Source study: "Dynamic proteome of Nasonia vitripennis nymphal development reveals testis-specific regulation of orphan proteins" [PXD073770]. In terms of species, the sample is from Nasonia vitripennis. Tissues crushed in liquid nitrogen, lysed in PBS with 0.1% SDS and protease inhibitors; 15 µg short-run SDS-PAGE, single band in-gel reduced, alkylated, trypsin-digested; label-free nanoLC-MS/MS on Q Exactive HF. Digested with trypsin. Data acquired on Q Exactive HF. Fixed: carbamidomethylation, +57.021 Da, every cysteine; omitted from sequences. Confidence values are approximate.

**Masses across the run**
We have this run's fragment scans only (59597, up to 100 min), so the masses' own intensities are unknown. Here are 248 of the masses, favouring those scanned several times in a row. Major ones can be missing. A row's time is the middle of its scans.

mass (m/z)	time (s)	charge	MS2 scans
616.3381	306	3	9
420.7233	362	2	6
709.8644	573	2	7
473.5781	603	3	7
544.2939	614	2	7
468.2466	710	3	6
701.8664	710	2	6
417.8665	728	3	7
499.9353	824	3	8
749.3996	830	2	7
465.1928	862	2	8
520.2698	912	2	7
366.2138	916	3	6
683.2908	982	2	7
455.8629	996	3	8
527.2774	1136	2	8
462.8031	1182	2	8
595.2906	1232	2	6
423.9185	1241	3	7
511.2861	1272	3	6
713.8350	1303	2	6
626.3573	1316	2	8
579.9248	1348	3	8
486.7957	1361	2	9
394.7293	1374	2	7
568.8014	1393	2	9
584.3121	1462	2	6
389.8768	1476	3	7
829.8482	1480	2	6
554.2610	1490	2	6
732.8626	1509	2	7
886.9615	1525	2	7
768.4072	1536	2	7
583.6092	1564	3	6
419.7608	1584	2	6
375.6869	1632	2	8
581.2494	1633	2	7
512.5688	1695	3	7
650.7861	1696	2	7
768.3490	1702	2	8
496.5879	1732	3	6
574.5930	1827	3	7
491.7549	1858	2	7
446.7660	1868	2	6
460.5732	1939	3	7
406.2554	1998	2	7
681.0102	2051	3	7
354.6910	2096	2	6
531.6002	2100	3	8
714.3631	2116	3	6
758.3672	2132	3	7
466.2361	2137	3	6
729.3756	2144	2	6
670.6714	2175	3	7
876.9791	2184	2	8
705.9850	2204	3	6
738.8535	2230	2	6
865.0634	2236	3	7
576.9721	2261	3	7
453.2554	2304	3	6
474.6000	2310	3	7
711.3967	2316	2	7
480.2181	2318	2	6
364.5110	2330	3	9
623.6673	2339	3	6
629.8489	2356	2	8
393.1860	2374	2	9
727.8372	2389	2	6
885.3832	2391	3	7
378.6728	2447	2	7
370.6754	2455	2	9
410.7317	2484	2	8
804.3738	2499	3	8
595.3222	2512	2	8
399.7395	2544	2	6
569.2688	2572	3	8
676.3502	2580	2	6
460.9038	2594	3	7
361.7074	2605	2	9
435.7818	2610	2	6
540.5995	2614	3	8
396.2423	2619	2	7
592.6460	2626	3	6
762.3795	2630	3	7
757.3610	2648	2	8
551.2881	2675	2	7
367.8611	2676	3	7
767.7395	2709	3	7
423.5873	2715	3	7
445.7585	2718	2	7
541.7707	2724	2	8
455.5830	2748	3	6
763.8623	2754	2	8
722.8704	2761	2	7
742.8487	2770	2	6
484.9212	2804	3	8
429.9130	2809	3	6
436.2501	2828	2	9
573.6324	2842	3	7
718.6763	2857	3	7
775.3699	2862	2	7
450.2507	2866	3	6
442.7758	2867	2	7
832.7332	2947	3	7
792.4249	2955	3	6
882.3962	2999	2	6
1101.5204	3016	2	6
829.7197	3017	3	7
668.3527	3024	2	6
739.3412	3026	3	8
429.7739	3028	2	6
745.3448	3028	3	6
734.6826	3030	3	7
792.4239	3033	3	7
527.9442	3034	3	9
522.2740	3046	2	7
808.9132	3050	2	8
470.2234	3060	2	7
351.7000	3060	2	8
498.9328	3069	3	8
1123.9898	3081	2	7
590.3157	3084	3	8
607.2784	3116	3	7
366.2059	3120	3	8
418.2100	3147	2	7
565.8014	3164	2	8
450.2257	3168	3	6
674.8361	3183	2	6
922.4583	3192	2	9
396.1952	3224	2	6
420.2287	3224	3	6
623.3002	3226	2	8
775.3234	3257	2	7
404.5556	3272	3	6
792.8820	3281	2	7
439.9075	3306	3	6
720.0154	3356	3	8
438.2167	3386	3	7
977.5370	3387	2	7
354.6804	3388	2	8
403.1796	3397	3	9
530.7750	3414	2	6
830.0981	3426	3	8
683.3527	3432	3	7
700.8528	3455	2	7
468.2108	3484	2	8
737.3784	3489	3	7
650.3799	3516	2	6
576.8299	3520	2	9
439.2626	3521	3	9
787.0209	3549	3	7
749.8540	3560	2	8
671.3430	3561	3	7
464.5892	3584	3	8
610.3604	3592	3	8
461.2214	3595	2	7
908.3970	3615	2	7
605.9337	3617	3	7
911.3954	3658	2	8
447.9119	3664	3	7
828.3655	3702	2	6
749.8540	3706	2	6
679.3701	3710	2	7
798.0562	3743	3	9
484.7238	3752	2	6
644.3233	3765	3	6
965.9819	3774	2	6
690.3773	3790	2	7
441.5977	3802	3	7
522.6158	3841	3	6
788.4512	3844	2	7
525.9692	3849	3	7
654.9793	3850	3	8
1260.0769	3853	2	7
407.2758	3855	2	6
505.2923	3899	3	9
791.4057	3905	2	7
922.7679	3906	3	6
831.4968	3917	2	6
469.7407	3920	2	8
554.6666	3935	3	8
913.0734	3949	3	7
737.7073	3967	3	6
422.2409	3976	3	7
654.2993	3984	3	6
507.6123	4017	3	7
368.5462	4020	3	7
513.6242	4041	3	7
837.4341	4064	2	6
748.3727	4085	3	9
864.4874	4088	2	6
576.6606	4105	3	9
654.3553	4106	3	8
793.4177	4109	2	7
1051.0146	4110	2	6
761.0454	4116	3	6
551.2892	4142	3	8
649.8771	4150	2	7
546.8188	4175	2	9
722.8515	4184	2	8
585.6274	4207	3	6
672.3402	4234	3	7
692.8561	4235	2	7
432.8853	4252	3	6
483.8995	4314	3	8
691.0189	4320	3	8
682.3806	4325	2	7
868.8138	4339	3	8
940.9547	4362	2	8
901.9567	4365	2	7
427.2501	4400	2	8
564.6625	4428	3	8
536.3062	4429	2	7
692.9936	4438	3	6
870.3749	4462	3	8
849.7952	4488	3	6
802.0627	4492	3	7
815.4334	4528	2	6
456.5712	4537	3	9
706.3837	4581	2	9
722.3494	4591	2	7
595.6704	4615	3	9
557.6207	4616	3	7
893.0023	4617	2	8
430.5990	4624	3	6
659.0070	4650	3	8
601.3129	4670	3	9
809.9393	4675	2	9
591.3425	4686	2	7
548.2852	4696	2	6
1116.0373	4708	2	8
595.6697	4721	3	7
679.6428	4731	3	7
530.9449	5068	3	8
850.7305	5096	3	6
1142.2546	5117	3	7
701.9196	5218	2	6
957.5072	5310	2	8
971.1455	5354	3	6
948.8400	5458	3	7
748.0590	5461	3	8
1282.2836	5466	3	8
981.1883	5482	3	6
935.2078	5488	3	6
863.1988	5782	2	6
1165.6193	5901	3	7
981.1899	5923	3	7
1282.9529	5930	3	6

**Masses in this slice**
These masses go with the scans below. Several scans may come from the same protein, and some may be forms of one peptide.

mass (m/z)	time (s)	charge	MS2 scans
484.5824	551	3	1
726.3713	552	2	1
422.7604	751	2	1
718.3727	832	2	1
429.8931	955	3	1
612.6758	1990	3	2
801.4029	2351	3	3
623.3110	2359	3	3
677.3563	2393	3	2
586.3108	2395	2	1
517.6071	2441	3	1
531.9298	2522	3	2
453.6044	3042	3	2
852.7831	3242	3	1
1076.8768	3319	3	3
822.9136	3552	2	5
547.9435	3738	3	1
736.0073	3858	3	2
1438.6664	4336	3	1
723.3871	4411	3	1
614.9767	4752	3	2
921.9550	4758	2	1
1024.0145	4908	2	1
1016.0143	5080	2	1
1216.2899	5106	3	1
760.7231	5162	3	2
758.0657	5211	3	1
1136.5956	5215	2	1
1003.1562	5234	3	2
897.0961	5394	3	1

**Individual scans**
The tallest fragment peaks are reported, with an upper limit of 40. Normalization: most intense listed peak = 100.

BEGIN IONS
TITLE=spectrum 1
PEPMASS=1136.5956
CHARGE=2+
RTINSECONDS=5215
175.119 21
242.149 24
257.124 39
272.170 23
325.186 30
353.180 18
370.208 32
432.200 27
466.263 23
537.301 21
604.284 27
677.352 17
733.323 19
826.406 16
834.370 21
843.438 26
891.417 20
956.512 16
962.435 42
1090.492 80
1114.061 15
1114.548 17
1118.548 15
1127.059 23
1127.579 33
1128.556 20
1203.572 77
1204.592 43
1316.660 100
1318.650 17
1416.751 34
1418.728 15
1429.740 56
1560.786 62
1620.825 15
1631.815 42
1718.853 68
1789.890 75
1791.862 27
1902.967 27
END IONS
Best match: QGALIASAMILIQQTEATCPR
Confidence in the match: 0.99
From: 26S proteasome non-ATPase regulatory subunit 1 (100114985, A0A7M7LUF2)
Matched peaks:
y1: 175.119
y2: 272.170
y3: 432.200
y5: 604.284
y6: 733.323
y7: 834.370
y8: 962.435
y9: 1090.492
y10: 1203.572
y11: 1316.660
y12: 1429.740
y13: 1560.786
y14: 1631.815
y15: 1718.853
y16: 1789.890
y17: 1902.967
b3: 257.124
b4: 370.208
b9: 843.438
b10: 956.512
b4-17: 353.180
b5-17: 466.263
b6-17: 537.301
b9-17: 826.406
p-18^2: 1127.579
int(IQ): 242.149

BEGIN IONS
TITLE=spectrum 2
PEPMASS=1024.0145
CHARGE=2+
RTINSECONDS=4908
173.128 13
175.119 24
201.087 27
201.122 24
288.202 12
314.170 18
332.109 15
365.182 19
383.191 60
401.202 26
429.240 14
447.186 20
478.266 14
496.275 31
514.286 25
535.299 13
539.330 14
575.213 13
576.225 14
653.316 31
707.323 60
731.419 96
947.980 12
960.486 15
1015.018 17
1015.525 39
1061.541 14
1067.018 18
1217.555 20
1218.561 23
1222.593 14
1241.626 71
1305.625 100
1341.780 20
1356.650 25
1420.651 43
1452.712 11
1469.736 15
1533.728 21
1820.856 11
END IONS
Best match: EAISLLDPM(ox)TNDPVNFVR
Confidence in the match: 0.99
From: 26S proteasome non-ATPase regulatory subunit 1 (100114985, A0A7M7LUF2)
Matched peaks:
y1: 175.119
y4: 535.299
y6: 731.419
y8: 960.486
y9: 1061.541
y11: 1305.625
y11^2: 653.316
y12: 1420.651
y13: 1533.728
b2: 201.087
b3: 314.170
b4: 401.202
b5: 514.286
y11-64: 1241.626
y12-64: 1356.650
y13-64: 1469.736
b4-18: 383.191
b5-18: 496.275
int(IS-28): 173.128
int(IS): 201.122
int(PM(ox)TND): 575.213

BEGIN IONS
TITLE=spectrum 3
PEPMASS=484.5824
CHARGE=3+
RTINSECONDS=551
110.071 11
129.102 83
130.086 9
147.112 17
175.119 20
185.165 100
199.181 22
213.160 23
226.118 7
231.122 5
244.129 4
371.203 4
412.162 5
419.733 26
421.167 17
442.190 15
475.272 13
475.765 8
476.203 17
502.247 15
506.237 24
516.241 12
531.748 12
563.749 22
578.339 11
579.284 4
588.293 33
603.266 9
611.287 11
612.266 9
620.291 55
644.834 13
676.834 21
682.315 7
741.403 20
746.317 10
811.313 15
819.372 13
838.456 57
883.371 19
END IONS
Best match: VIIDKHEDHM(ox)AK
Confidence in the match: 0.99
From: 26S proteasome non-ATPase regulatory subunit 1 (100114985, A0A7M7LUF2)
Matched peaks:
y1: 147.112
y4: 502.247
y6: 746.317
y7: 883.371
y7^2: 442.190
y8^2: 506.237
y9^2: 563.749
y10^2: 620.291
y11^2: 676.834
b2: 213.160
y1-18: 129.102
y1-17: 130.086
y6-64: 682.315
y7-64: 819.372
y9-64^2: 531.748
y10-64^2: 588.293
y10-18^2: 611.287
y11-64^2: 644.834
a2: 185.165
int(DK): 244.129
immonium H: 110.071

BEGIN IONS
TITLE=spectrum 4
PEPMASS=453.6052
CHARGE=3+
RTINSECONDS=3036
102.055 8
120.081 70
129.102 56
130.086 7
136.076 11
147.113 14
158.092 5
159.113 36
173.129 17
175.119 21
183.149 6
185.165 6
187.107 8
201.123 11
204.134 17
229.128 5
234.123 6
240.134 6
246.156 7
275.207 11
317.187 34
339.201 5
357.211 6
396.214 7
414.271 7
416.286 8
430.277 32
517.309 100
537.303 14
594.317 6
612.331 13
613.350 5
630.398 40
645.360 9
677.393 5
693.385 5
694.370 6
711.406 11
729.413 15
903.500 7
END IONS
Best match: EKVTTAVLSIAAR
Confidence in the match: 0.99
From: 26S proteasome non-ATPase regulatory subunit 1 (100114985, A0A7M7LUF2)
Matched peaks:
y1: 175.119
y2: 246.156
y4: 430.277
y5: 517.309
y6: 630.398
b3: 357.211
b7: 729.413
y1-17: 158.092
y2-17: 229.128
b2-18: 240.134
b3-18: 339.201
b6-18: 612.331
b7-18: 711.406
a1: 102.055
int(VT-28): 173.129
int(VT): 201.123

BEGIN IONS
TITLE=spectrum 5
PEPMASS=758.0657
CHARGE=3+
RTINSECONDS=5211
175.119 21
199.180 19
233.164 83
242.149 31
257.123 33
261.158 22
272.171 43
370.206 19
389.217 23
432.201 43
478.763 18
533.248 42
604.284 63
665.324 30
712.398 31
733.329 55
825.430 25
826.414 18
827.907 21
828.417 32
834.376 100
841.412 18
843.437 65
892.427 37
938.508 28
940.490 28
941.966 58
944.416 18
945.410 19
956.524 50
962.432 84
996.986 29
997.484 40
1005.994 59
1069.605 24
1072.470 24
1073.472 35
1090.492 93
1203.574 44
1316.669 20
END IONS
Same neutral mass as scan 1, at another charge and at about the same time. Recurring here: scan 1's y3, y5, y6, y7, y8, y9, y10 and y11.
Best match: QGALIASAMILIQQTEATCPR
Confidence in the match: 0.99
From: 26S proteasome non-ATPase regulatory subunit 1 (100114985, A0A7M7LUF2)
Matched peaks:
y1: 175.119
y2: 272.171
y3: 432.201
y4: 533.248
y5: 604.284
y6: 733.329
y7: 834.376
y8: 962.432
y9: 1090.492
y10: 1203.574
y11: 1316.669
b3: 257.123
b4: 370.206
b8: 712.398
b9: 843.437
b10: 956.524
b11: 1069.605
y8-18: 944.416
y8-17: 945.410
y9-17: 1073.472
b9-18: 825.430
b9-17: 826.414
b10-18: 938.508
int(IQ): 242.149

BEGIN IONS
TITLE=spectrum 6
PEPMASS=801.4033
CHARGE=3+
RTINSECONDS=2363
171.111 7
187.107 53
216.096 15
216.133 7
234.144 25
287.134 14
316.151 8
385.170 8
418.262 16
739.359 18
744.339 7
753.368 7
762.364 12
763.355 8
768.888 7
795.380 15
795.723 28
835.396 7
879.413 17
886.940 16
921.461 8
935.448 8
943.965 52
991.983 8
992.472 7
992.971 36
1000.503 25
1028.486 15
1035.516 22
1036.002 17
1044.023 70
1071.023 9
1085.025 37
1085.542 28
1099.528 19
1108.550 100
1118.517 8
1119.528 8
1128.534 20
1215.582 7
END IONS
Best match: SVESLNAEEREQQNRVDALSK
Confidence in the match: 0.99
From: 26S proteasome non-ATPase regulatory subunit 1 (100114985, A0A7M7LUF2)
Matched peaks:
y2: 234.144
y4: 418.262
y15^2: 886.940
y16^2: 943.965
y17^2: 1000.503
y18^2: 1044.023
y19^2: 1108.550
b2: 187.107
b3: 316.151
b16^2: 935.448
b17^2: 992.971
b18^2: 1028.486
b19^2: 1085.025
b20^2: 1128.534
y2-18: 216.133
y17-17^2: 991.983
y18-17^2: 1035.516
y19-18^2: 1099.528
b4-18: 385.170
b20-18^2: 1119.528
p-17^3: 795.723

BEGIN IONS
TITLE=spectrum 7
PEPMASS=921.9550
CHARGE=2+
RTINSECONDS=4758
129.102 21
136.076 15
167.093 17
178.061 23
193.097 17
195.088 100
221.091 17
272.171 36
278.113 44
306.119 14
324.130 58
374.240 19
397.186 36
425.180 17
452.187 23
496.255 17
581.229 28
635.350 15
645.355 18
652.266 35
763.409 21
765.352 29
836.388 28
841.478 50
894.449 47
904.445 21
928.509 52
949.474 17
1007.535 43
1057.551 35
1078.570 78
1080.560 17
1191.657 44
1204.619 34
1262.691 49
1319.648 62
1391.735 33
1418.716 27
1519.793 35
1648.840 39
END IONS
Best match: GHEQEALALMQSYLPR
Confidence in the match: 0.90
From: 26S proteasome non-ATPase regulatory subunit 1 (100114985, A0A7M7LUF2)
Matched peaks:
y2: 272.171
y5: 635.350
y6: 763.409
y7: 894.449
y8: 1007.535
y9: 1078.570
y10: 1191.657
y11: 1262.691
y12: 1391.735
y13: 1519.793
y14: 1648.840
b2: 195.088
b3: 324.130
b4: 452.187
b5: 581.229
b6: 652.266
b7: 765.352
b8: 836.388
b9: 949.474
b3-18: 306.119
a2: 167.093
immonium Y: 136.076
Probably co-isolated: GYGFVDFESPVAAEGAVK (2+, m/z 921.95): b2 221.091, b3 278.113, y4 374.240, b4 425.180, y7 645.355, y9 841.478, y10 928.509, y11 1057.551, y12 1204.619, y13 1319.648, y14 1418.716

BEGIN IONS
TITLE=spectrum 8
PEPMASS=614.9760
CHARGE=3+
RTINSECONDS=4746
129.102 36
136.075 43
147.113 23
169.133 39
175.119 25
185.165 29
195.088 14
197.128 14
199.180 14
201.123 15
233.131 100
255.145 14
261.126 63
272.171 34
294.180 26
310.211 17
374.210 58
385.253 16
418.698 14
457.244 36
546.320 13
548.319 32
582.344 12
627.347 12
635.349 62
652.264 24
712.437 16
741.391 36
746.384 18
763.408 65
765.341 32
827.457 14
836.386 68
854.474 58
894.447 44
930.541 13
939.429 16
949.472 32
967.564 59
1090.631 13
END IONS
The same neutral mass as scan 7, at another charge and at about the same time. Shared peaks include that scan's b6, b7, b8, b9, y2, y5, y6 and y7.
Best match: GHEQEALALMQSYLPR
Confidence in the match: 0.99
From: 26S proteasome non-ATPase regulatory subunit 1 (100114985, A0A7M7LUF2)
Matched peaks:
y1: 175.119
y2: 272.171
y3: 385.253
y4: 548.319
y5: 635.349
y6: 763.408
y7: 894.447
b2: 195.088
b6: 652.264
b7: 765.341
b8: 836.386
b8^2: 418.698
b9: 949.472
y2-17: 255.145
y6-17: 746.384
immonium Y: 136.075
Probably co-isolated: M(ox)LLLNAVYFK (2+, m/z 614.34): y1 147.113, b2 261.126, y2 294.180, b3 374.210, y3 457.244, y5 627.347, y6 741.391, y7 854.474, y8 967.564

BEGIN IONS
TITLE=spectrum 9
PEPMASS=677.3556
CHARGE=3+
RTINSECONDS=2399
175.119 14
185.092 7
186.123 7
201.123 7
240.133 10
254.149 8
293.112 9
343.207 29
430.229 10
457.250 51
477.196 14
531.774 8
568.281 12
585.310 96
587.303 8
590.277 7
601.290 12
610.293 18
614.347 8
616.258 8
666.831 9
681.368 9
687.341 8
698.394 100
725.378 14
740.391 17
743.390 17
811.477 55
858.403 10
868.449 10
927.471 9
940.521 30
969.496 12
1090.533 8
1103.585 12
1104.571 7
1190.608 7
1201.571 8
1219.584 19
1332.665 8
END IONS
Best match: EKKEVEPSYEILQNPAR
Confidence in the match: 0.99
From: 26S proteasome non-ATPase regulatory subunit 1 (100114985, A0A7M7LUF2)
Matched peaks:
y1: 175.119
y3: 343.207
y4: 457.250
y5: 585.310
y6: 698.394
y7: 811.477
y8: 940.521
y9: 1103.585
y10: 1190.608
b5: 614.347
b6: 743.390
b8: 927.471
b9: 1090.533
b10: 1219.584
b10^2: 610.293
b11: 1332.665
b11^2: 666.831
y5-17: 568.281
y6-17: 681.368
y10-17^2: 587.303
b2-18: 240.133
b6-18: 725.378
b10-18: 1201.571
b10-18^2: 601.290
int(PS): 185.092
int(YE): 293.112
int(EPSY): 477.196
int(PSYEI): 590.277

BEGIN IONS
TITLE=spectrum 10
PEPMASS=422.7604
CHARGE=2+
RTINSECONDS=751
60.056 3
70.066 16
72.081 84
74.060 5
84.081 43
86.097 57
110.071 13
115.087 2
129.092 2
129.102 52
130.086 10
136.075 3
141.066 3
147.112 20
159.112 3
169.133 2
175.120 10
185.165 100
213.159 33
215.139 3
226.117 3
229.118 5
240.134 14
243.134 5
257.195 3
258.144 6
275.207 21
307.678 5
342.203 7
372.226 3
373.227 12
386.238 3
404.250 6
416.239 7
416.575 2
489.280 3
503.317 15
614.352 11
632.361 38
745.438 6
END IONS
Best match: VLEVEKK
Confidence in the match: 0.99
From: 26S proteasome non-ATPase regulatory subunit 1 (100114985, A0A7M7LUF2)
Matched peaks:
y1: 147.112
y2: 275.207
y3: 404.250
y4: 503.317
y5: 632.361
y6: 745.438
y6^2: 373.227
b2: 213.159
b3: 342.203
y1-18: 129.102
y1-17: 130.086
y2-18: 257.195
y3-18: 386.238
y5-18: 614.352
y5-18^2: 307.678
a2: 185.165
int(LE-28): 215.139
int(EV): 229.118
int(EK-18): 240.134
int(LE): 243.134
int(EK): 258.144
immonium V: 72.081
immonium K-17: 84.081
immonium L/I: 86.097

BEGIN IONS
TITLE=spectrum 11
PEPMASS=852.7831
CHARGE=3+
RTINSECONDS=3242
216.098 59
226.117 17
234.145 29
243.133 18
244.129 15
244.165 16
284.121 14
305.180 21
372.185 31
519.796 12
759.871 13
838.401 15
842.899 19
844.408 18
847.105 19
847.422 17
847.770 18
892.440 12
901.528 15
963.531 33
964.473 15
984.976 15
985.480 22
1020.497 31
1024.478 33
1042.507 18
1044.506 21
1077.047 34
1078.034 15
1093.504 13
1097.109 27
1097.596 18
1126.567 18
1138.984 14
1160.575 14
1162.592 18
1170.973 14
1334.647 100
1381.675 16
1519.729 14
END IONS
Best match: IEILHEDRNFNHHELAALVASK
Confidence in the match: 0.90
From: 26S proteasome non-ATPase regulatory subunit 1 (100114985, A0A7M7LUF2)
Matched peaks:
y2: 234.145
y3: 305.180
y9: 901.528
y10^2: 519.796
y18^2: 1044.506
b2: 243.133
b11: 1381.675
b12^2: 759.871
b16^2: 984.976
b17^2: 1020.497
b18^2: 1077.047
b19^2: 1126.567
p-17^3: 847.105
b16^2 isotope: 985.480

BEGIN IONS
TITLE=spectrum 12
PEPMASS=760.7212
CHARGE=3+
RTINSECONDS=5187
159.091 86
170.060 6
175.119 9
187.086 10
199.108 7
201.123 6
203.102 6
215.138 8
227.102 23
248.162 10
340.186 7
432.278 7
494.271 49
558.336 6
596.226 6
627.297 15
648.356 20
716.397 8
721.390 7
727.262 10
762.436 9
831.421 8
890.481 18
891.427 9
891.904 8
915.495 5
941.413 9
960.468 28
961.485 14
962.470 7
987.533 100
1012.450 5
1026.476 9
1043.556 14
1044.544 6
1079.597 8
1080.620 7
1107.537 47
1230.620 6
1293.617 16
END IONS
Best match: KLDM(ox)IVDEFWPEISEAITK
Confidence in the match: 0.99
From: 26S proteasome non-ATPase regulatory subunit 1 (100114985, A0A7M7LUF2)
Matched peaks:
y2: 248.162
y4: 432.278
y6: 648.356
y8: 890.481
y9: 987.533
y9^2: 494.271
y16^2: 962.470
b6: 716.397
b7: 831.421
b8: 960.468
b9: 1107.537
b10: 1293.617
b3-17: 340.186
int(PE-28): 199.108
int(IS): 201.123
int(IT): 215.138
int(PE): 227.102
int(PEISEA): 627.297
immonium W: 159.091

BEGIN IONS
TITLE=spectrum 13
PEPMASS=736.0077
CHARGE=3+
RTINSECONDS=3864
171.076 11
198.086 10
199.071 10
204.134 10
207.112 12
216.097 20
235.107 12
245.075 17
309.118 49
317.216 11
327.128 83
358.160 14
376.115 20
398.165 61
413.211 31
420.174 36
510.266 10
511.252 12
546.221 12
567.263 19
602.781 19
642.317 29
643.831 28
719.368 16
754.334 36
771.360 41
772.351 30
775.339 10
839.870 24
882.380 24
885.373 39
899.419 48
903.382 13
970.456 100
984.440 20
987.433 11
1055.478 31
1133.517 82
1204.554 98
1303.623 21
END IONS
Best match: QSQAIEDMVAYAQETQHEK
Confidence in the match: 0.99
From: 26S proteasome non-ATPase regulatory subunit 1 (100114985, A0A7M7LUF2)
Matched peaks:
y3: 413.211
y3^2: 207.112
y5: 642.317
y6: 771.360
y7: 899.419
y8: 970.456
y9: 1133.517
y9^2: 567.263
y10: 1204.554
y10^2: 602.781
y11: 1303.623
y14^2: 839.870
b2: 216.097
b7: 772.351
b8: 903.382
b2-18: 198.086
b2-17: 199.071
b3-17: 327.128
b4-17: 398.165
b5-18: 510.266
b5-17: 511.252
b7-18: 754.334
b8-18: 885.373
b9-18: 984.440
b10-18: 1055.478
int(AY): 235.107
int(ED): 245.075
int(IED): 358.160
int(EDM): 376.115

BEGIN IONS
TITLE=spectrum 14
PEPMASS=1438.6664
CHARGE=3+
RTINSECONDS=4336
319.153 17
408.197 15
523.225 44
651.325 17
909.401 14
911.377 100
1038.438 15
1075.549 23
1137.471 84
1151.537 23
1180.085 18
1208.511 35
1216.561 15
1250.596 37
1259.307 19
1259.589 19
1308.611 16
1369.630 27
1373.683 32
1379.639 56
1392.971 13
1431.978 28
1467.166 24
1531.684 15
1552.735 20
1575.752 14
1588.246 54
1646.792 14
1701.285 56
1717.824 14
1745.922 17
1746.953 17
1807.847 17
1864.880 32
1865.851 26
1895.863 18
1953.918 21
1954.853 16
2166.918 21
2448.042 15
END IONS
Best match: HAQADKEEELVEPVAAFGPKPDEEKETEAPEPFEFNEE with an M+2 precursor
Confidence in the match: 0.90
From: 26S proteasome non-ATPase regulatory subunit 1 (100114985, A0A7M7LUF2)
Matched peaks:
y7: 911.377
y9: 1137.471
y10: 1208.511
y21: 2448.042
y26^2: 1467.166
y27^2: 1531.684
b4: 408.197
b5: 523.225
b6: 651.325
b8: 909.401
b9: 1038.438
b10: 1151.537
b11: 1250.596
b12: 1379.639
b14: 1575.752
b15: 1646.792
b16: 1717.824
b17: 1864.880
b22^2: 1180.085
b28^2: 1552.735
b29^2: 1588.246
b31^2: 1701.285
b3-18: 319.153
p-18^3: 1431.978

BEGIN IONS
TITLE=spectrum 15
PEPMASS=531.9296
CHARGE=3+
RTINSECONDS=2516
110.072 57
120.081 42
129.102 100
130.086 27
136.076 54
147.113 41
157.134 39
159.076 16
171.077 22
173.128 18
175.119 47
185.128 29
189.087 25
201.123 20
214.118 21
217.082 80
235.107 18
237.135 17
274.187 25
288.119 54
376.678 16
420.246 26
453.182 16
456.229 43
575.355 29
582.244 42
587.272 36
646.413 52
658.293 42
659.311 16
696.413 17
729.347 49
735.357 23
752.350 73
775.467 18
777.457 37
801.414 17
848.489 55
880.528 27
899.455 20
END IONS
Best match: HGGCLGLGLAAMGSHR
Confidence in the match: 0.90
From: 26S proteasome non-ATPase regulatory subunit 1 (100114985, A0A7M7LUF2)
Matched peaks:
y1: 175.119
y4: 456.229
y5: 587.272
y7: 729.347
y9: 899.455
b6: 582.244
b8: 752.350
b8^2: 376.678
immonium H: 110.072
Probably co-isolated: TDAMIITATK (2+, m/z 532.79): y1 147.113, b2 217.082, b3 288.119, y4 420.246, y6 646.413, y7 777.457, y8 848.489

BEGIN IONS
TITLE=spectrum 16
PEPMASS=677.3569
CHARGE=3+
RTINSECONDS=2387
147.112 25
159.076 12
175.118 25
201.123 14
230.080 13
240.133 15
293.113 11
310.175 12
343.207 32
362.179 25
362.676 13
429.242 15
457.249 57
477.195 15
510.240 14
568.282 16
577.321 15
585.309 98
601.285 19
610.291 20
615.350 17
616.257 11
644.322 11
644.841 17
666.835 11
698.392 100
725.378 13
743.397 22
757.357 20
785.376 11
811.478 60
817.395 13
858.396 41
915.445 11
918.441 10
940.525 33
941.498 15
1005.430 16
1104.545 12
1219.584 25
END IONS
Same precursor as scan 9 and at about the same time. Shared peaks include that scan's b11^2, y1, y3, y4, y5, y6, y7 and y8.
Best match: EKKEVEPSYEILQNPAR
Confidence in the match: 0.98
From: 26S proteasome non-ATPase regulatory subunit 1 (100114985, A0A7M7LUF2)
Matched peaks:
y1: 175.118
y3: 343.207
y4: 457.249
y5: 585.309
y6: 698.392
y7: 811.478
y8: 940.525
b6: 743.397
b10: 1219.584
b10^2: 610.291
b11^2: 666.835
y5-17: 568.282
b2-18: 240.133
b6-18: 725.378
b10-18^2: 601.285
int(YE): 293.113
int(EPSY): 477.195

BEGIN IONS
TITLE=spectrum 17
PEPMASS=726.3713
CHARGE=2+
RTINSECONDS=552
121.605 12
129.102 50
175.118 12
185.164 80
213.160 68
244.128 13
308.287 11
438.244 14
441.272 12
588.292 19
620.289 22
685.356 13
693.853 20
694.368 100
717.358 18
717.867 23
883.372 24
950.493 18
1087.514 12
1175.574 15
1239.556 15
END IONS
Same neutral mass as scan 3, in a different charge state and at about the same time. Recurring here: that scan's b2, y7 and y10^2.
Best match: VIIDKHEDHM(ox)AK
Confidence in the match: 0.90
From: 26S proteasome non-ATPase regulatory subunit 1 (100114985, A0A7M7LUF2)
Matched peaks:
y7: 883.372
y10^2: 620.289
b2: 213.160
b4: 441.272
b8: 950.493
y1-18: 129.102
y4-64: 438.244
y10-64: 1175.574
y10-64^2: 588.292
a2: 185.164
p-64^2: 694.368
p-18^2: 717.358
p-17^2: 717.867
int(DK): 244.128

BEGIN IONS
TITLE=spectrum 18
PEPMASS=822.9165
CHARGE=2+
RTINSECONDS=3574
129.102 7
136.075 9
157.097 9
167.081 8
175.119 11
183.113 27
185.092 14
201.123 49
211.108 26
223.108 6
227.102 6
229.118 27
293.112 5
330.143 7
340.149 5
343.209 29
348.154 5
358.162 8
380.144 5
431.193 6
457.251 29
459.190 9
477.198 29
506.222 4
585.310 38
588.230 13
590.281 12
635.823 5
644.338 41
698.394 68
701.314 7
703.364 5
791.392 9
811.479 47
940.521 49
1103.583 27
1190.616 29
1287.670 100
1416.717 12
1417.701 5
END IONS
Relative to scan 9, this peptide measures about 385.23 Da lighter. Shared peaks include scan 9's y3, y4, y5, y6, y7, y8, y9 and y10. Moved by the same mass: that scan's b5 to 229.118 (b2 here), b6 to 358.162 (b3 here).
Best match: EVEPSYEILQNPAR
Confidence in the match: 0.99
From: 26S proteasome non-ATPase regulatory subunit 1 (100114985, A0A7M7LUF2)
Matched peaks:
y1: 175.119
y3: 343.209
y4: 457.251
y5: 585.310
y6: 698.394
y7: 811.479
y8: 940.521
y9: 1103.583
y10: 1190.616
y11: 1287.670
y11^2: 644.338
y12: 1416.717
b2: 229.118
b3: 358.162
y11-17^2: 635.823
b2-18: 211.108
b3-18: 340.149
a2: 201.123
int(PS-28): 157.097
int(PS-18): 167.081
int(PS): 185.092
int(EP): 227.102
int(YE): 293.112
int(PSY-18): 330.143
int(PSY): 348.154
int(SYE): 380.144
int(EPSY): 477.198
int(PSYEI): 590.281
int(PSYEIL): 703.364
immonium Y: 136.075

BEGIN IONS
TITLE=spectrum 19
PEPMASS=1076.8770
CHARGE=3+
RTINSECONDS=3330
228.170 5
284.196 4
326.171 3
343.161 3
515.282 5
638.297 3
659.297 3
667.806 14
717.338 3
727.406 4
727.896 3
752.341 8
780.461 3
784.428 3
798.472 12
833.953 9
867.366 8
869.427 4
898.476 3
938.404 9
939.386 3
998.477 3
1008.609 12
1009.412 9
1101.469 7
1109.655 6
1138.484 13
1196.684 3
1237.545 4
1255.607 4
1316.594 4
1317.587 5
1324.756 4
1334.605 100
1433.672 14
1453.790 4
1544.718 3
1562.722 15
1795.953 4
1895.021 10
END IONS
Best match: AIVKPTSTPITSQENVEVPVEAADNSTTDSK
Confidence in the match: 0.99
From: 26S proteasome non-ATPase regulatory subunit 1 (100114985, A0A7M7LUF2)
Matched peaks:
y6: 638.297
y7: 752.341
y8: 867.366
y9: 938.404
y11: 1138.484
y12: 1237.545
y13: 1334.605
y13^2: 667.806
y14: 1433.672
y14^2: 717.338
y15: 1562.722
b3: 284.196
b8: 798.472
b10: 1008.609
b11: 1109.655
b12: 1196.684
b13: 1324.756
b14: 1453.790
b16^2: 833.953
b17: 1795.953
b17^2: 898.476
b18: 1895.021
y13-18: 1316.594
y13-17: 1317.587
y13-17^2: 659.297
y15-18: 1544.718
b8-18: 780.461
int(VK): 228.170
int(EVP): 326.171
int(ENV): 343.161

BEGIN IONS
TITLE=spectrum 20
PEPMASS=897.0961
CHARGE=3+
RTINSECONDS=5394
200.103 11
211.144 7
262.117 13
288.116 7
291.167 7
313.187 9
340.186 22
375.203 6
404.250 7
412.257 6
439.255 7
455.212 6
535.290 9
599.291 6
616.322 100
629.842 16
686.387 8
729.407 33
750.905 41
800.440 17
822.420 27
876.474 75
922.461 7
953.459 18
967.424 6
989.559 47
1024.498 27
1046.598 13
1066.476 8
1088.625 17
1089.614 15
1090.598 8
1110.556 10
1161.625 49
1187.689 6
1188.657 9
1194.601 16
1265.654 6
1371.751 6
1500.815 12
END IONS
Best match: FNLYQDDAVTGEAAGIAMGMVMLGSK
Confidence in the match: 0.90
From: 26S proteasome non-ATPase regulatory subunit 1 (100114985, A0A7M7LUF2)
Matched peaks:
y3: 291.167
y4: 404.250
y5: 535.290
y8: 822.420
y9: 953.459
y10: 1024.498
y12: 1194.601
y13: 1265.654
b2: 262.117
b3: 375.203
b8: 967.424
b9: 1066.476
int(TGE): 288.116
Probably co-isolated: AQLVVIAHDVDPIEVVLFLPALCR (3+, m/z 896.51): b2 200.103, b3 313.187, b4 412.257, y5 616.322, y6 729.407, y7 876.474, y8 989.559, b10 1046.598, y9 1088.625, b11 1161.625, y10 1187.689

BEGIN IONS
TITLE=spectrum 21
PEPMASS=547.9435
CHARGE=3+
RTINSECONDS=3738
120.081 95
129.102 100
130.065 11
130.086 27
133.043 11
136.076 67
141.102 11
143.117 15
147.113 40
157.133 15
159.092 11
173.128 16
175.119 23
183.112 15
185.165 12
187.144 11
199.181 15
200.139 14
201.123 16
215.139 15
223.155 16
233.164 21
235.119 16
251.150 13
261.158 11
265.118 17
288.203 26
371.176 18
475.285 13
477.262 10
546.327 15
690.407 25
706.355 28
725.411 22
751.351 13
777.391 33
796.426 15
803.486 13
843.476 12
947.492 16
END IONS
Best match: YGAAM(ox)ALGIACAGTGLK with an M+1 precursor
Confidence in the match: 0.90
From: 26S proteasome non-ATPase regulatory subunit 1 (100114985, A0A7M7LUF2)
Matched peaks:
y1: 147.113
y5: 475.285
y6: 546.327
y7: 706.355
y8: 777.391
y10: 947.492
b8: 751.351
y1-18: 129.102
y1-17: 130.086
y4-17^2: 201.123
immonium C(cam): 133.043
immonium Y: 136.076

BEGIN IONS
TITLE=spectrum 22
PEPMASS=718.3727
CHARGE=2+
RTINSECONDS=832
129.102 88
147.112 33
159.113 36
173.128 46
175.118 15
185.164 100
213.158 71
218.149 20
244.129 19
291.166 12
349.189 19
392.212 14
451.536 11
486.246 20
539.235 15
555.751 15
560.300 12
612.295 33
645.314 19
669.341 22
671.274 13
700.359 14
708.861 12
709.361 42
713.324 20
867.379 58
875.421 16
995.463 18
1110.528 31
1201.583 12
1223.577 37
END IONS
Against scan 3, the neutral mass is about 15.99 Da lighter. Shared peaks include scan 3's b2 and y1. Moved by the same mass, divided by the ion's charge: scan 3's y4 to 486.246, y7 to 867.379, y9^2 to 555.751, y10^2 to 612.295.
Best match: VIIDKHEDHMAK
Confidence in the match: 0.99
From: 26S proteasome non-ATPase regulatory subunit 1 (100114985, A0A7M7LUF2)
Matched peaks:
y1: 147.112
y2: 218.149
y3: 349.189
y4: 486.246
y7: 867.379
y8: 995.463
y9^2: 555.751
y10: 1223.577
y10^2: 612.295
b2: 213.158
b11^2: 645.314
y1-18: 129.102
a2: 185.164
p-18^2: 709.361
int(DK): 244.129

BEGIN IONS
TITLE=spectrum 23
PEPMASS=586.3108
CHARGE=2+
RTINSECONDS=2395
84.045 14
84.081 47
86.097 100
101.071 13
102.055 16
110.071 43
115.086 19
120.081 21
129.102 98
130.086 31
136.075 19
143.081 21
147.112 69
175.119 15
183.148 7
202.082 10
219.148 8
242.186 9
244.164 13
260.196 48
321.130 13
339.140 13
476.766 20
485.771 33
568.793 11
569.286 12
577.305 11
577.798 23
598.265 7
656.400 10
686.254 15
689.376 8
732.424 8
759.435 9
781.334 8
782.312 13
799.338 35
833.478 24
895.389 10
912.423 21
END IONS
Best match: SNHTDMLILK
Confidence in the match: 0.99
From: 26S proteasome non-ATPase regulatory subunit 1 (100114985, A0A7M7LUF2)
Matched peaks:
y1: 147.112
y2: 260.196
y6: 732.424
y7: 833.478
y8^2: 485.771
b2: 202.082
b3: 339.140
b6: 686.254
b7: 799.338
b8: 912.423
y1-18: 129.102
y1-17: 130.086
y2-18: 242.186
y8-18^2: 476.766
b3-18: 321.130
b7-18: 781.334
b7-17: 782.312
b8-17: 895.389
p-18^2: 577.305
p-17^2: 577.798
immonium K-17: 84.081
immonium L/I: 86.097
immonium H: 110.071

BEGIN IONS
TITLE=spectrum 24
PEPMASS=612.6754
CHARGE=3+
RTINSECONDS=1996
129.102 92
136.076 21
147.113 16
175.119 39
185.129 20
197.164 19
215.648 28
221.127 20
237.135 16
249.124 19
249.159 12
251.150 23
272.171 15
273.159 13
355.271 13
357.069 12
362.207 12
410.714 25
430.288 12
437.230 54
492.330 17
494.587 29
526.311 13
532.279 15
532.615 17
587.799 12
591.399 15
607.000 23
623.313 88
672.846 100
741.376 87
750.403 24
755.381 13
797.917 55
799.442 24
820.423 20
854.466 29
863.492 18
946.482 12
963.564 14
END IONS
Best match: KLLHVAVSDVNDDVRR
Confidence in the match: 0.99
From: 26S proteasome non-ATPase regulatory subunit 1 (100114985, A0A7M7LUF2)
Matched peaks:
y1: 175.119
y3: 430.288
y3^2: 215.648
y4^2: 273.159
y7^2: 437.230
y10^2: 587.799
y11^2: 623.313
y12^2: 672.846
y13^2: 741.376
y13^3: 494.587
y14^2: 797.917
y14^3: 532.279
y15^2: 854.466
b3: 355.271
b4: 492.330
b5: 591.399
b9: 963.564
p-17^3: 607.000
int(HV): 237.135
int(LH): 251.150
y14^3 isotope: 532.615

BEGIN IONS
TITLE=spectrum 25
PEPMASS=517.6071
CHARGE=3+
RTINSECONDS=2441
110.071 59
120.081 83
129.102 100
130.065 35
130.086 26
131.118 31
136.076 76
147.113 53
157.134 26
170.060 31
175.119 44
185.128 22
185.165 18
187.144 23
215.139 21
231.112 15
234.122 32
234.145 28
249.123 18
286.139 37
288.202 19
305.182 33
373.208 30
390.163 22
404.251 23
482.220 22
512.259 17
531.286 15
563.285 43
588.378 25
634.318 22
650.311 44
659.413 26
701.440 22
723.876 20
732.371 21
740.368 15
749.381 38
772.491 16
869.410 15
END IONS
Against scan 11, the neutral mass is about 1005.53 Da lighter. Shared peaks include that scan's y2 and y3. Moved by the same mass, divided by the ion's charge: that scan's b16^2 to 482.220 (b8^2 here).
Best match: NFNHHELAALVASK
Confidence in the match: 0.99
From: 26S proteasome non-ATPase regulatory subunit 1 (100114985, A0A7M7LUF2)
Matched peaks:
y1: 147.113
y2: 234.145
y3: 305.182
y4: 404.251
y6: 588.378
y7: 659.413
y8: 772.491
b6^2: 390.163
b8^2: 482.220
y1-18: 129.102
y1-17: 130.086
a2: 234.122
immonium H: 110.071
immonium F: 120.081

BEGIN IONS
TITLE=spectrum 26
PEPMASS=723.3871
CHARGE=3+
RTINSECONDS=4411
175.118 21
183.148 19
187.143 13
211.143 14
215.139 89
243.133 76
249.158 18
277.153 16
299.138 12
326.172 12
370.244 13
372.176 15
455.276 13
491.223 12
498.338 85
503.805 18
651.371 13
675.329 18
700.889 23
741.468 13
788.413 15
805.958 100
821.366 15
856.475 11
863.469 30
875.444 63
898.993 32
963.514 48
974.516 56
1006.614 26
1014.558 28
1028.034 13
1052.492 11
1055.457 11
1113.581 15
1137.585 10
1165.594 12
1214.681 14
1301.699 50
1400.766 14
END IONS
Best match: LEEADPLVSSLSADKDPILR
Confidence in the match: 0.99
From: 26S proteasome non-ATPase regulatory subunit 1 (100114985, A0A7M7LUF2)
Matched peaks:
y1: 175.118
y4: 498.338
y6: 741.468
y7: 856.475
y9: 1014.558
y11: 1214.681
y12: 1301.699
y13: 1400.766
y13^2: 700.889
y15^2: 805.958
y16^2: 863.469
y17^2: 898.993
y18^2: 963.514
y19^2: 1028.034
b2: 243.133
b3: 372.176
b17-18^2: 875.444
a2: 215.139
int(PL-28): 183.148
int(PL): 211.143
int(DPL): 326.172

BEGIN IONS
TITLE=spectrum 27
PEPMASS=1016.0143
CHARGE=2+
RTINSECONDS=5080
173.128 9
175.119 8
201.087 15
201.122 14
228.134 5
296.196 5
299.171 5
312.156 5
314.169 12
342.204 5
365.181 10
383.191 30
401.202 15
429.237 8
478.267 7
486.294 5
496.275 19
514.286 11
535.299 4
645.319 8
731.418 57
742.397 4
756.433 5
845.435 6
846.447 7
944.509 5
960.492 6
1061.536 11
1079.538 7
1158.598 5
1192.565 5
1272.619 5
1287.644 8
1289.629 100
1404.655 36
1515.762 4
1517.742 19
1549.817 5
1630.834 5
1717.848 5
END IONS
Compared with scan 2, the neutral mass is about 16.00 Da lighter. Recurring here: that scan's b3, b4, b5, y1, y4, y6, y8 and y9. Shifted by that mass, divided by the ion's charge: that scan's y11 to 1289.629, y11^2 to 645.319, y12 to 1404.655, y13 to 1517.742.
Best match: EAISLLDPMTNDPVNFVR
Confidence in the match: 0.99
From: 26S proteasome non-ATPase regulatory subunit 1 (100114985, A0A7M7LUF2)
Matched peaks:
y1: 175.119
y4: 535.299
y6: 731.418
y7: 846.447
y8: 960.492
y9: 1061.536
y11: 1289.629
y11^2: 645.319
y12: 1404.655
y13: 1517.742
y14: 1630.834
y15: 1717.848
b2: 201.087
b3: 314.169
b4: 401.202
b5: 514.286
b7: 742.397
b4-18: 383.191
b5-18: 496.275
a5: 486.294
int(IS-28): 173.128
int(IS): 201.122
int(DPV): 312.156
int(LLD): 342.204
int(SLLD): 429.237

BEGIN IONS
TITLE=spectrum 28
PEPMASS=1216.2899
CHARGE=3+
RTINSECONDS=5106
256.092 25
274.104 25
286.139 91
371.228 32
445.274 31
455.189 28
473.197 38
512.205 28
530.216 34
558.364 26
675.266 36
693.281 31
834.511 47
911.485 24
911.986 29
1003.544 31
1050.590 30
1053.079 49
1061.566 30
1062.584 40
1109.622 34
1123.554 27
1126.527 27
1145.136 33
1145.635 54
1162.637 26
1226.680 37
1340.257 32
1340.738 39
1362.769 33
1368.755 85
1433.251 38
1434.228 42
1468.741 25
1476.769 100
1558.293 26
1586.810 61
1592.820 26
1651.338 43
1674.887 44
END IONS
Best match: DTGAGAGYSEGGGLYALGLIHANHGAAITDYLLGQLK with an M+2 precursor
Confidence in the match: 0.90
From: 26S proteasome non-ATPase regulatory subunit 1 (100114985, A0A7M7LUF2)
Matched peaks:
y4: 445.274
y5: 558.364
y7: 834.511
y9: 1050.590
y13: 1362.769
y17^2: 911.485
y20^2: 1053.079
y21^2: 1109.622
y22^2: 1145.136
y23^2: 1226.680
y26^2: 1340.257
y27^2: 1368.755
y28^2: 1433.251
y29^2: 1476.769
y30^2: 1558.293
y31^2: 1586.810
b3: 274.104
b6: 473.197
b7: 530.216
b8: 693.281
y3-17: 371.228
y10-18: 1145.635
b3-18: 256.092
b6-18: 455.189
b7-18: 512.205
b8-18: 675.266
y17^2 isotope: 911.986

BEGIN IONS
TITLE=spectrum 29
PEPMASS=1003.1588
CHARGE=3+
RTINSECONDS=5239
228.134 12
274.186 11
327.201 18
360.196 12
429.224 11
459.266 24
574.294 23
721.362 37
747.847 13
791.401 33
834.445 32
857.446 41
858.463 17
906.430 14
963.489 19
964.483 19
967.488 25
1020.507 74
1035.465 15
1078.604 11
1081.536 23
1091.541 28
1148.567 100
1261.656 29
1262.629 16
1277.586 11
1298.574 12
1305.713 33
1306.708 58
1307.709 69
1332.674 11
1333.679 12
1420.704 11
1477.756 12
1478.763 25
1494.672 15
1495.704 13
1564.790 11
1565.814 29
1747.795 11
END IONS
Best match: VYYHLGSFEDSLTYALGAGELFDVNAR
Confidence in the match: 0.90
From: 26S proteasome non-ATPase regulatory subunit 1 (100114985, A0A7M7LUF2)
Matched peaks:
y3: 360.196
y4: 459.266
y5: 574.294
y6: 721.362
y7: 834.445
y8: 963.489
y9: 1020.507
y10: 1091.541
y11: 1148.567
y12: 1261.656
y13: 1332.674
b11: 1298.574
y14-18: 1477.756
b13-18: 1494.672
b13-18^2: 747.847
y13 isotope: 1333.679

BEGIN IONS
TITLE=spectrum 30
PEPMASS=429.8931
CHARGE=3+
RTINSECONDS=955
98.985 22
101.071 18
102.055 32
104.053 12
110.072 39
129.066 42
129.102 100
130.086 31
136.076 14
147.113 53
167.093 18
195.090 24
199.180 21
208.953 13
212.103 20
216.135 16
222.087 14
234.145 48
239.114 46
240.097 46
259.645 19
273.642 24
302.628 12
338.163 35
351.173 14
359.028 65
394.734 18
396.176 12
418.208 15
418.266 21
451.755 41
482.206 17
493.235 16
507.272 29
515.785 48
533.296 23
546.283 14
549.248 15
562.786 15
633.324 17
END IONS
Best match: EQQNRVDALSK
Confidence in the match: 0.99
From: 26S proteasome non-ATPase regulatory subunit 1 (100114985, A0A7M7LUF2)
Matched peaks:
y1: 147.113
y2: 234.145
y4: 418.266
y5: 533.296
y7^2: 394.734
y8^2: 451.755
y9^2: 515.785
y1-18: 129.102
y1-17: 130.086
y2-18: 216.135
y9-17^2: 507.272
b2-18: 240.097
a1: 102.055
immonium Q: 101.071

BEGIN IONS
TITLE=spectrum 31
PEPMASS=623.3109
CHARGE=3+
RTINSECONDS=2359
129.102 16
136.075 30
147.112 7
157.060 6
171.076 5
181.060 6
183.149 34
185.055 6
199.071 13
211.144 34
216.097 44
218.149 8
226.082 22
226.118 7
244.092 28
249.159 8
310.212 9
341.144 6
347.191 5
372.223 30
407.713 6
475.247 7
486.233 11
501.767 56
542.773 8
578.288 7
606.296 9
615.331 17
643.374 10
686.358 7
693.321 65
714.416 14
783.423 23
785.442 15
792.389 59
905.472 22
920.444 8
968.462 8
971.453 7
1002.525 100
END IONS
Best match: SNAKPSTYAYPAPLEEK with an M+2 precursor
Confidence in the match: 0.50
Not ruled out: SN(deam)AKPSTYAYPAPLEEK with an M+1 precursor, 0.35
A deamidated peptide is hard to tell from a heavier isotope of the unmodified one.
From: 26S proteasome non-ATPase regulatory subunit 1 (100114985, A0A7M7LUF2)
Matched peaks under the best match:
y1: 147.112
y5: 615.331
y7: 783.423
b9: 920.444
y1-18: 129.102
b2-17: 185.055
immonium Y: 136.075

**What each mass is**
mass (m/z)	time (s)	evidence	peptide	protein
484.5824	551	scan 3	VIIDKHEDHM(ox)AK	26S proteasome non-ATPase regulatory subunit 1 (A0A7M7LUF2)
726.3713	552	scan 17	VIIDKHEDHM(ox)AK	26S proteasome non-ATPase regulatory subunit 1 (A0A7M7LUF2)
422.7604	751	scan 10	VLEVEKK	26S proteasome non-ATPase regulatory subunit 1 (A0A7M7LUF2)
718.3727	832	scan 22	VIIDKHEDHMAK	26S proteasome non-ATPase regulatory subunit 1 (A0A7M7LUF2)
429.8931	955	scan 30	EQQNRVDALSK	26S proteasome non-ATPase regulatory subunit 1 (A0A7M7LUF2)
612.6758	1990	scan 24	KLLHVAVSDVNDDVRR	26S proteasome non-ATPase regulatory subunit 1 (A0A7M7LUF2)
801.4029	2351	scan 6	SVESLNAEEREQQNRVDALSK	26S proteasome non-ATPase regulatory subunit 1 (A0A7M7LUF2)
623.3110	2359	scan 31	SNAKPSTYAYPAPLEEK with an M+2 precursor (uncertain)	26S proteasome non-ATPase regulatory subunit 1 (A0A7M7LUF2)
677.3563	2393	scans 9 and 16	EKKEVEPSYEILQNPAR	26S proteasome non-ATPase regulatory subunit 1 (A0A7M7LUF2)
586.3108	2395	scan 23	SNHTDMLILK	26S proteasome non-ATPase regulatory subunit 1 (A0A7M7LUF2)
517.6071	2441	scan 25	NFNHHELAALVASK	26S proteasome non-ATPase regulatory subunit 1 (A0A7M7LUF2)
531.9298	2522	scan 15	HGGCLGLGLAAMGSHR	26S proteasome non-ATPase regulatory subunit 1 (A0A7M7LUF2)
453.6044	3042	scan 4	EKVTTAVLSIAAR	26S proteasome non-ATPase regulatory subunit 1 (A0A7M7LUF2)
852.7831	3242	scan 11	IEILHEDRNFNHHELAALVASK	26S proteasome non-ATPase regulatory subunit 1 (A0A7M7LUF2)
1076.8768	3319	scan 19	AIVKPTSTPITSQENVEVPVEAADNSTTDSK	26S proteasome non-ATPase regulatory subunit 1 (A0A7M7LUF2)
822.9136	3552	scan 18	EVEPSYEILQNPAR	26S proteasome non-ATPase regulatory subunit 1 (A0A7M7LUF2)
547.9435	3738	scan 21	YGAAM(ox)ALGIACAGTGLK with an M+1 precursor	26S proteasome non-ATPase regulatory subunit 1 (A0A7M7LUF2)
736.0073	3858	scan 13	QSQAIEDMVAYAQETQHEK	26S proteasome non-ATPase regulatory subunit 1 (A0A7M7LUF2)
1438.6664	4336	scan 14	HAQADKEEELVEPVAAFGPKPDEEKETEAPEPFEFNEE with an M+2 precursor	26S proteasome non-ATPase regulatory subunit 1 (A0A7M7LUF2)
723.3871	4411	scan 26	LEEADPLVSSLSADKDPILR	26S proteasome non-ATPase regulatory subunit 1 (A0A7M7LUF2)
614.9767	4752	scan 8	GHEQEALALMQSYLPR	26S proteasome non-ATPase regulatory subunit 1 (A0A7M7LUF2)
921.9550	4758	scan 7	GHEQEALALMQSYLPR	26S proteasome non-ATPase regulatory subunit 1 (A0A7M7LUF2)
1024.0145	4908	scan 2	EAISLLDPM(ox)TNDPVNFVR	26S proteasome non-ATPase regulatory subunit 1 (A0A7M7LUF2)
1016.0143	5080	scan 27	EAISLLDPMTNDPVNFVR	26S proteasome non-ATPase regulatory subunit 1 (A0A7M7LUF2)
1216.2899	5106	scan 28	DTGAGAGYSEGGGLYALGLIHANHGAAITDYLLGQLK with an M+2 precursor	26S proteasome non-ATPase regulatory subunit 1 (A0A7M7LUF2)
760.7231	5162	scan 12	KLDM(ox)IVDEFWPEISEAITK	26S proteasome non-ATPase regulatory subunit 1 (A0A7M7LUF2)
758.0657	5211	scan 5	QGALIASAMILIQQTEATCPR	26S proteasome non-ATPase regulatory subunit 1 (A0A7M7LUF2)
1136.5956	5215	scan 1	QGALIASAMILIQQTEATCPR	26S proteasome non-ATPase regulatory subunit 1 (A0A7M7LUF2)
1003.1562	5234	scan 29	VYYHLGSFEDSLTYALGAGELFDVNAR	26S proteasome non-ATPase regulatory subunit 1 (A0A7M7LUF2)
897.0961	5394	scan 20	FNLYQDDAVTGEAAGIAMGMVMLGSK	26S proteasome non-ATPase regulatory subunit 1 (A0A7M7LUF2)

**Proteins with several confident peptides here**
- Scans 1, 2, 3, 4, 5, 6, 7, 8, 9, 10, 11, 12, 13, 14, 15, 16, 17, 18, 19, 20, 21, 22, 23, 24, 25, 26, 27, 28, 29, 30 and 31: 25 peptides of 26S proteasome non-ATPase regulatory subunit 1 (100114985, A0A7M7LUF2). These scans cover residues 27-94, 114-120, 286-316, 325-345, 363-372, 432-484, 493-508, 517-561, 578-597, 619-634, 668-723, 734-745, 822-838, 844-856, 922-938 and 971-1008 of its 1008 residues.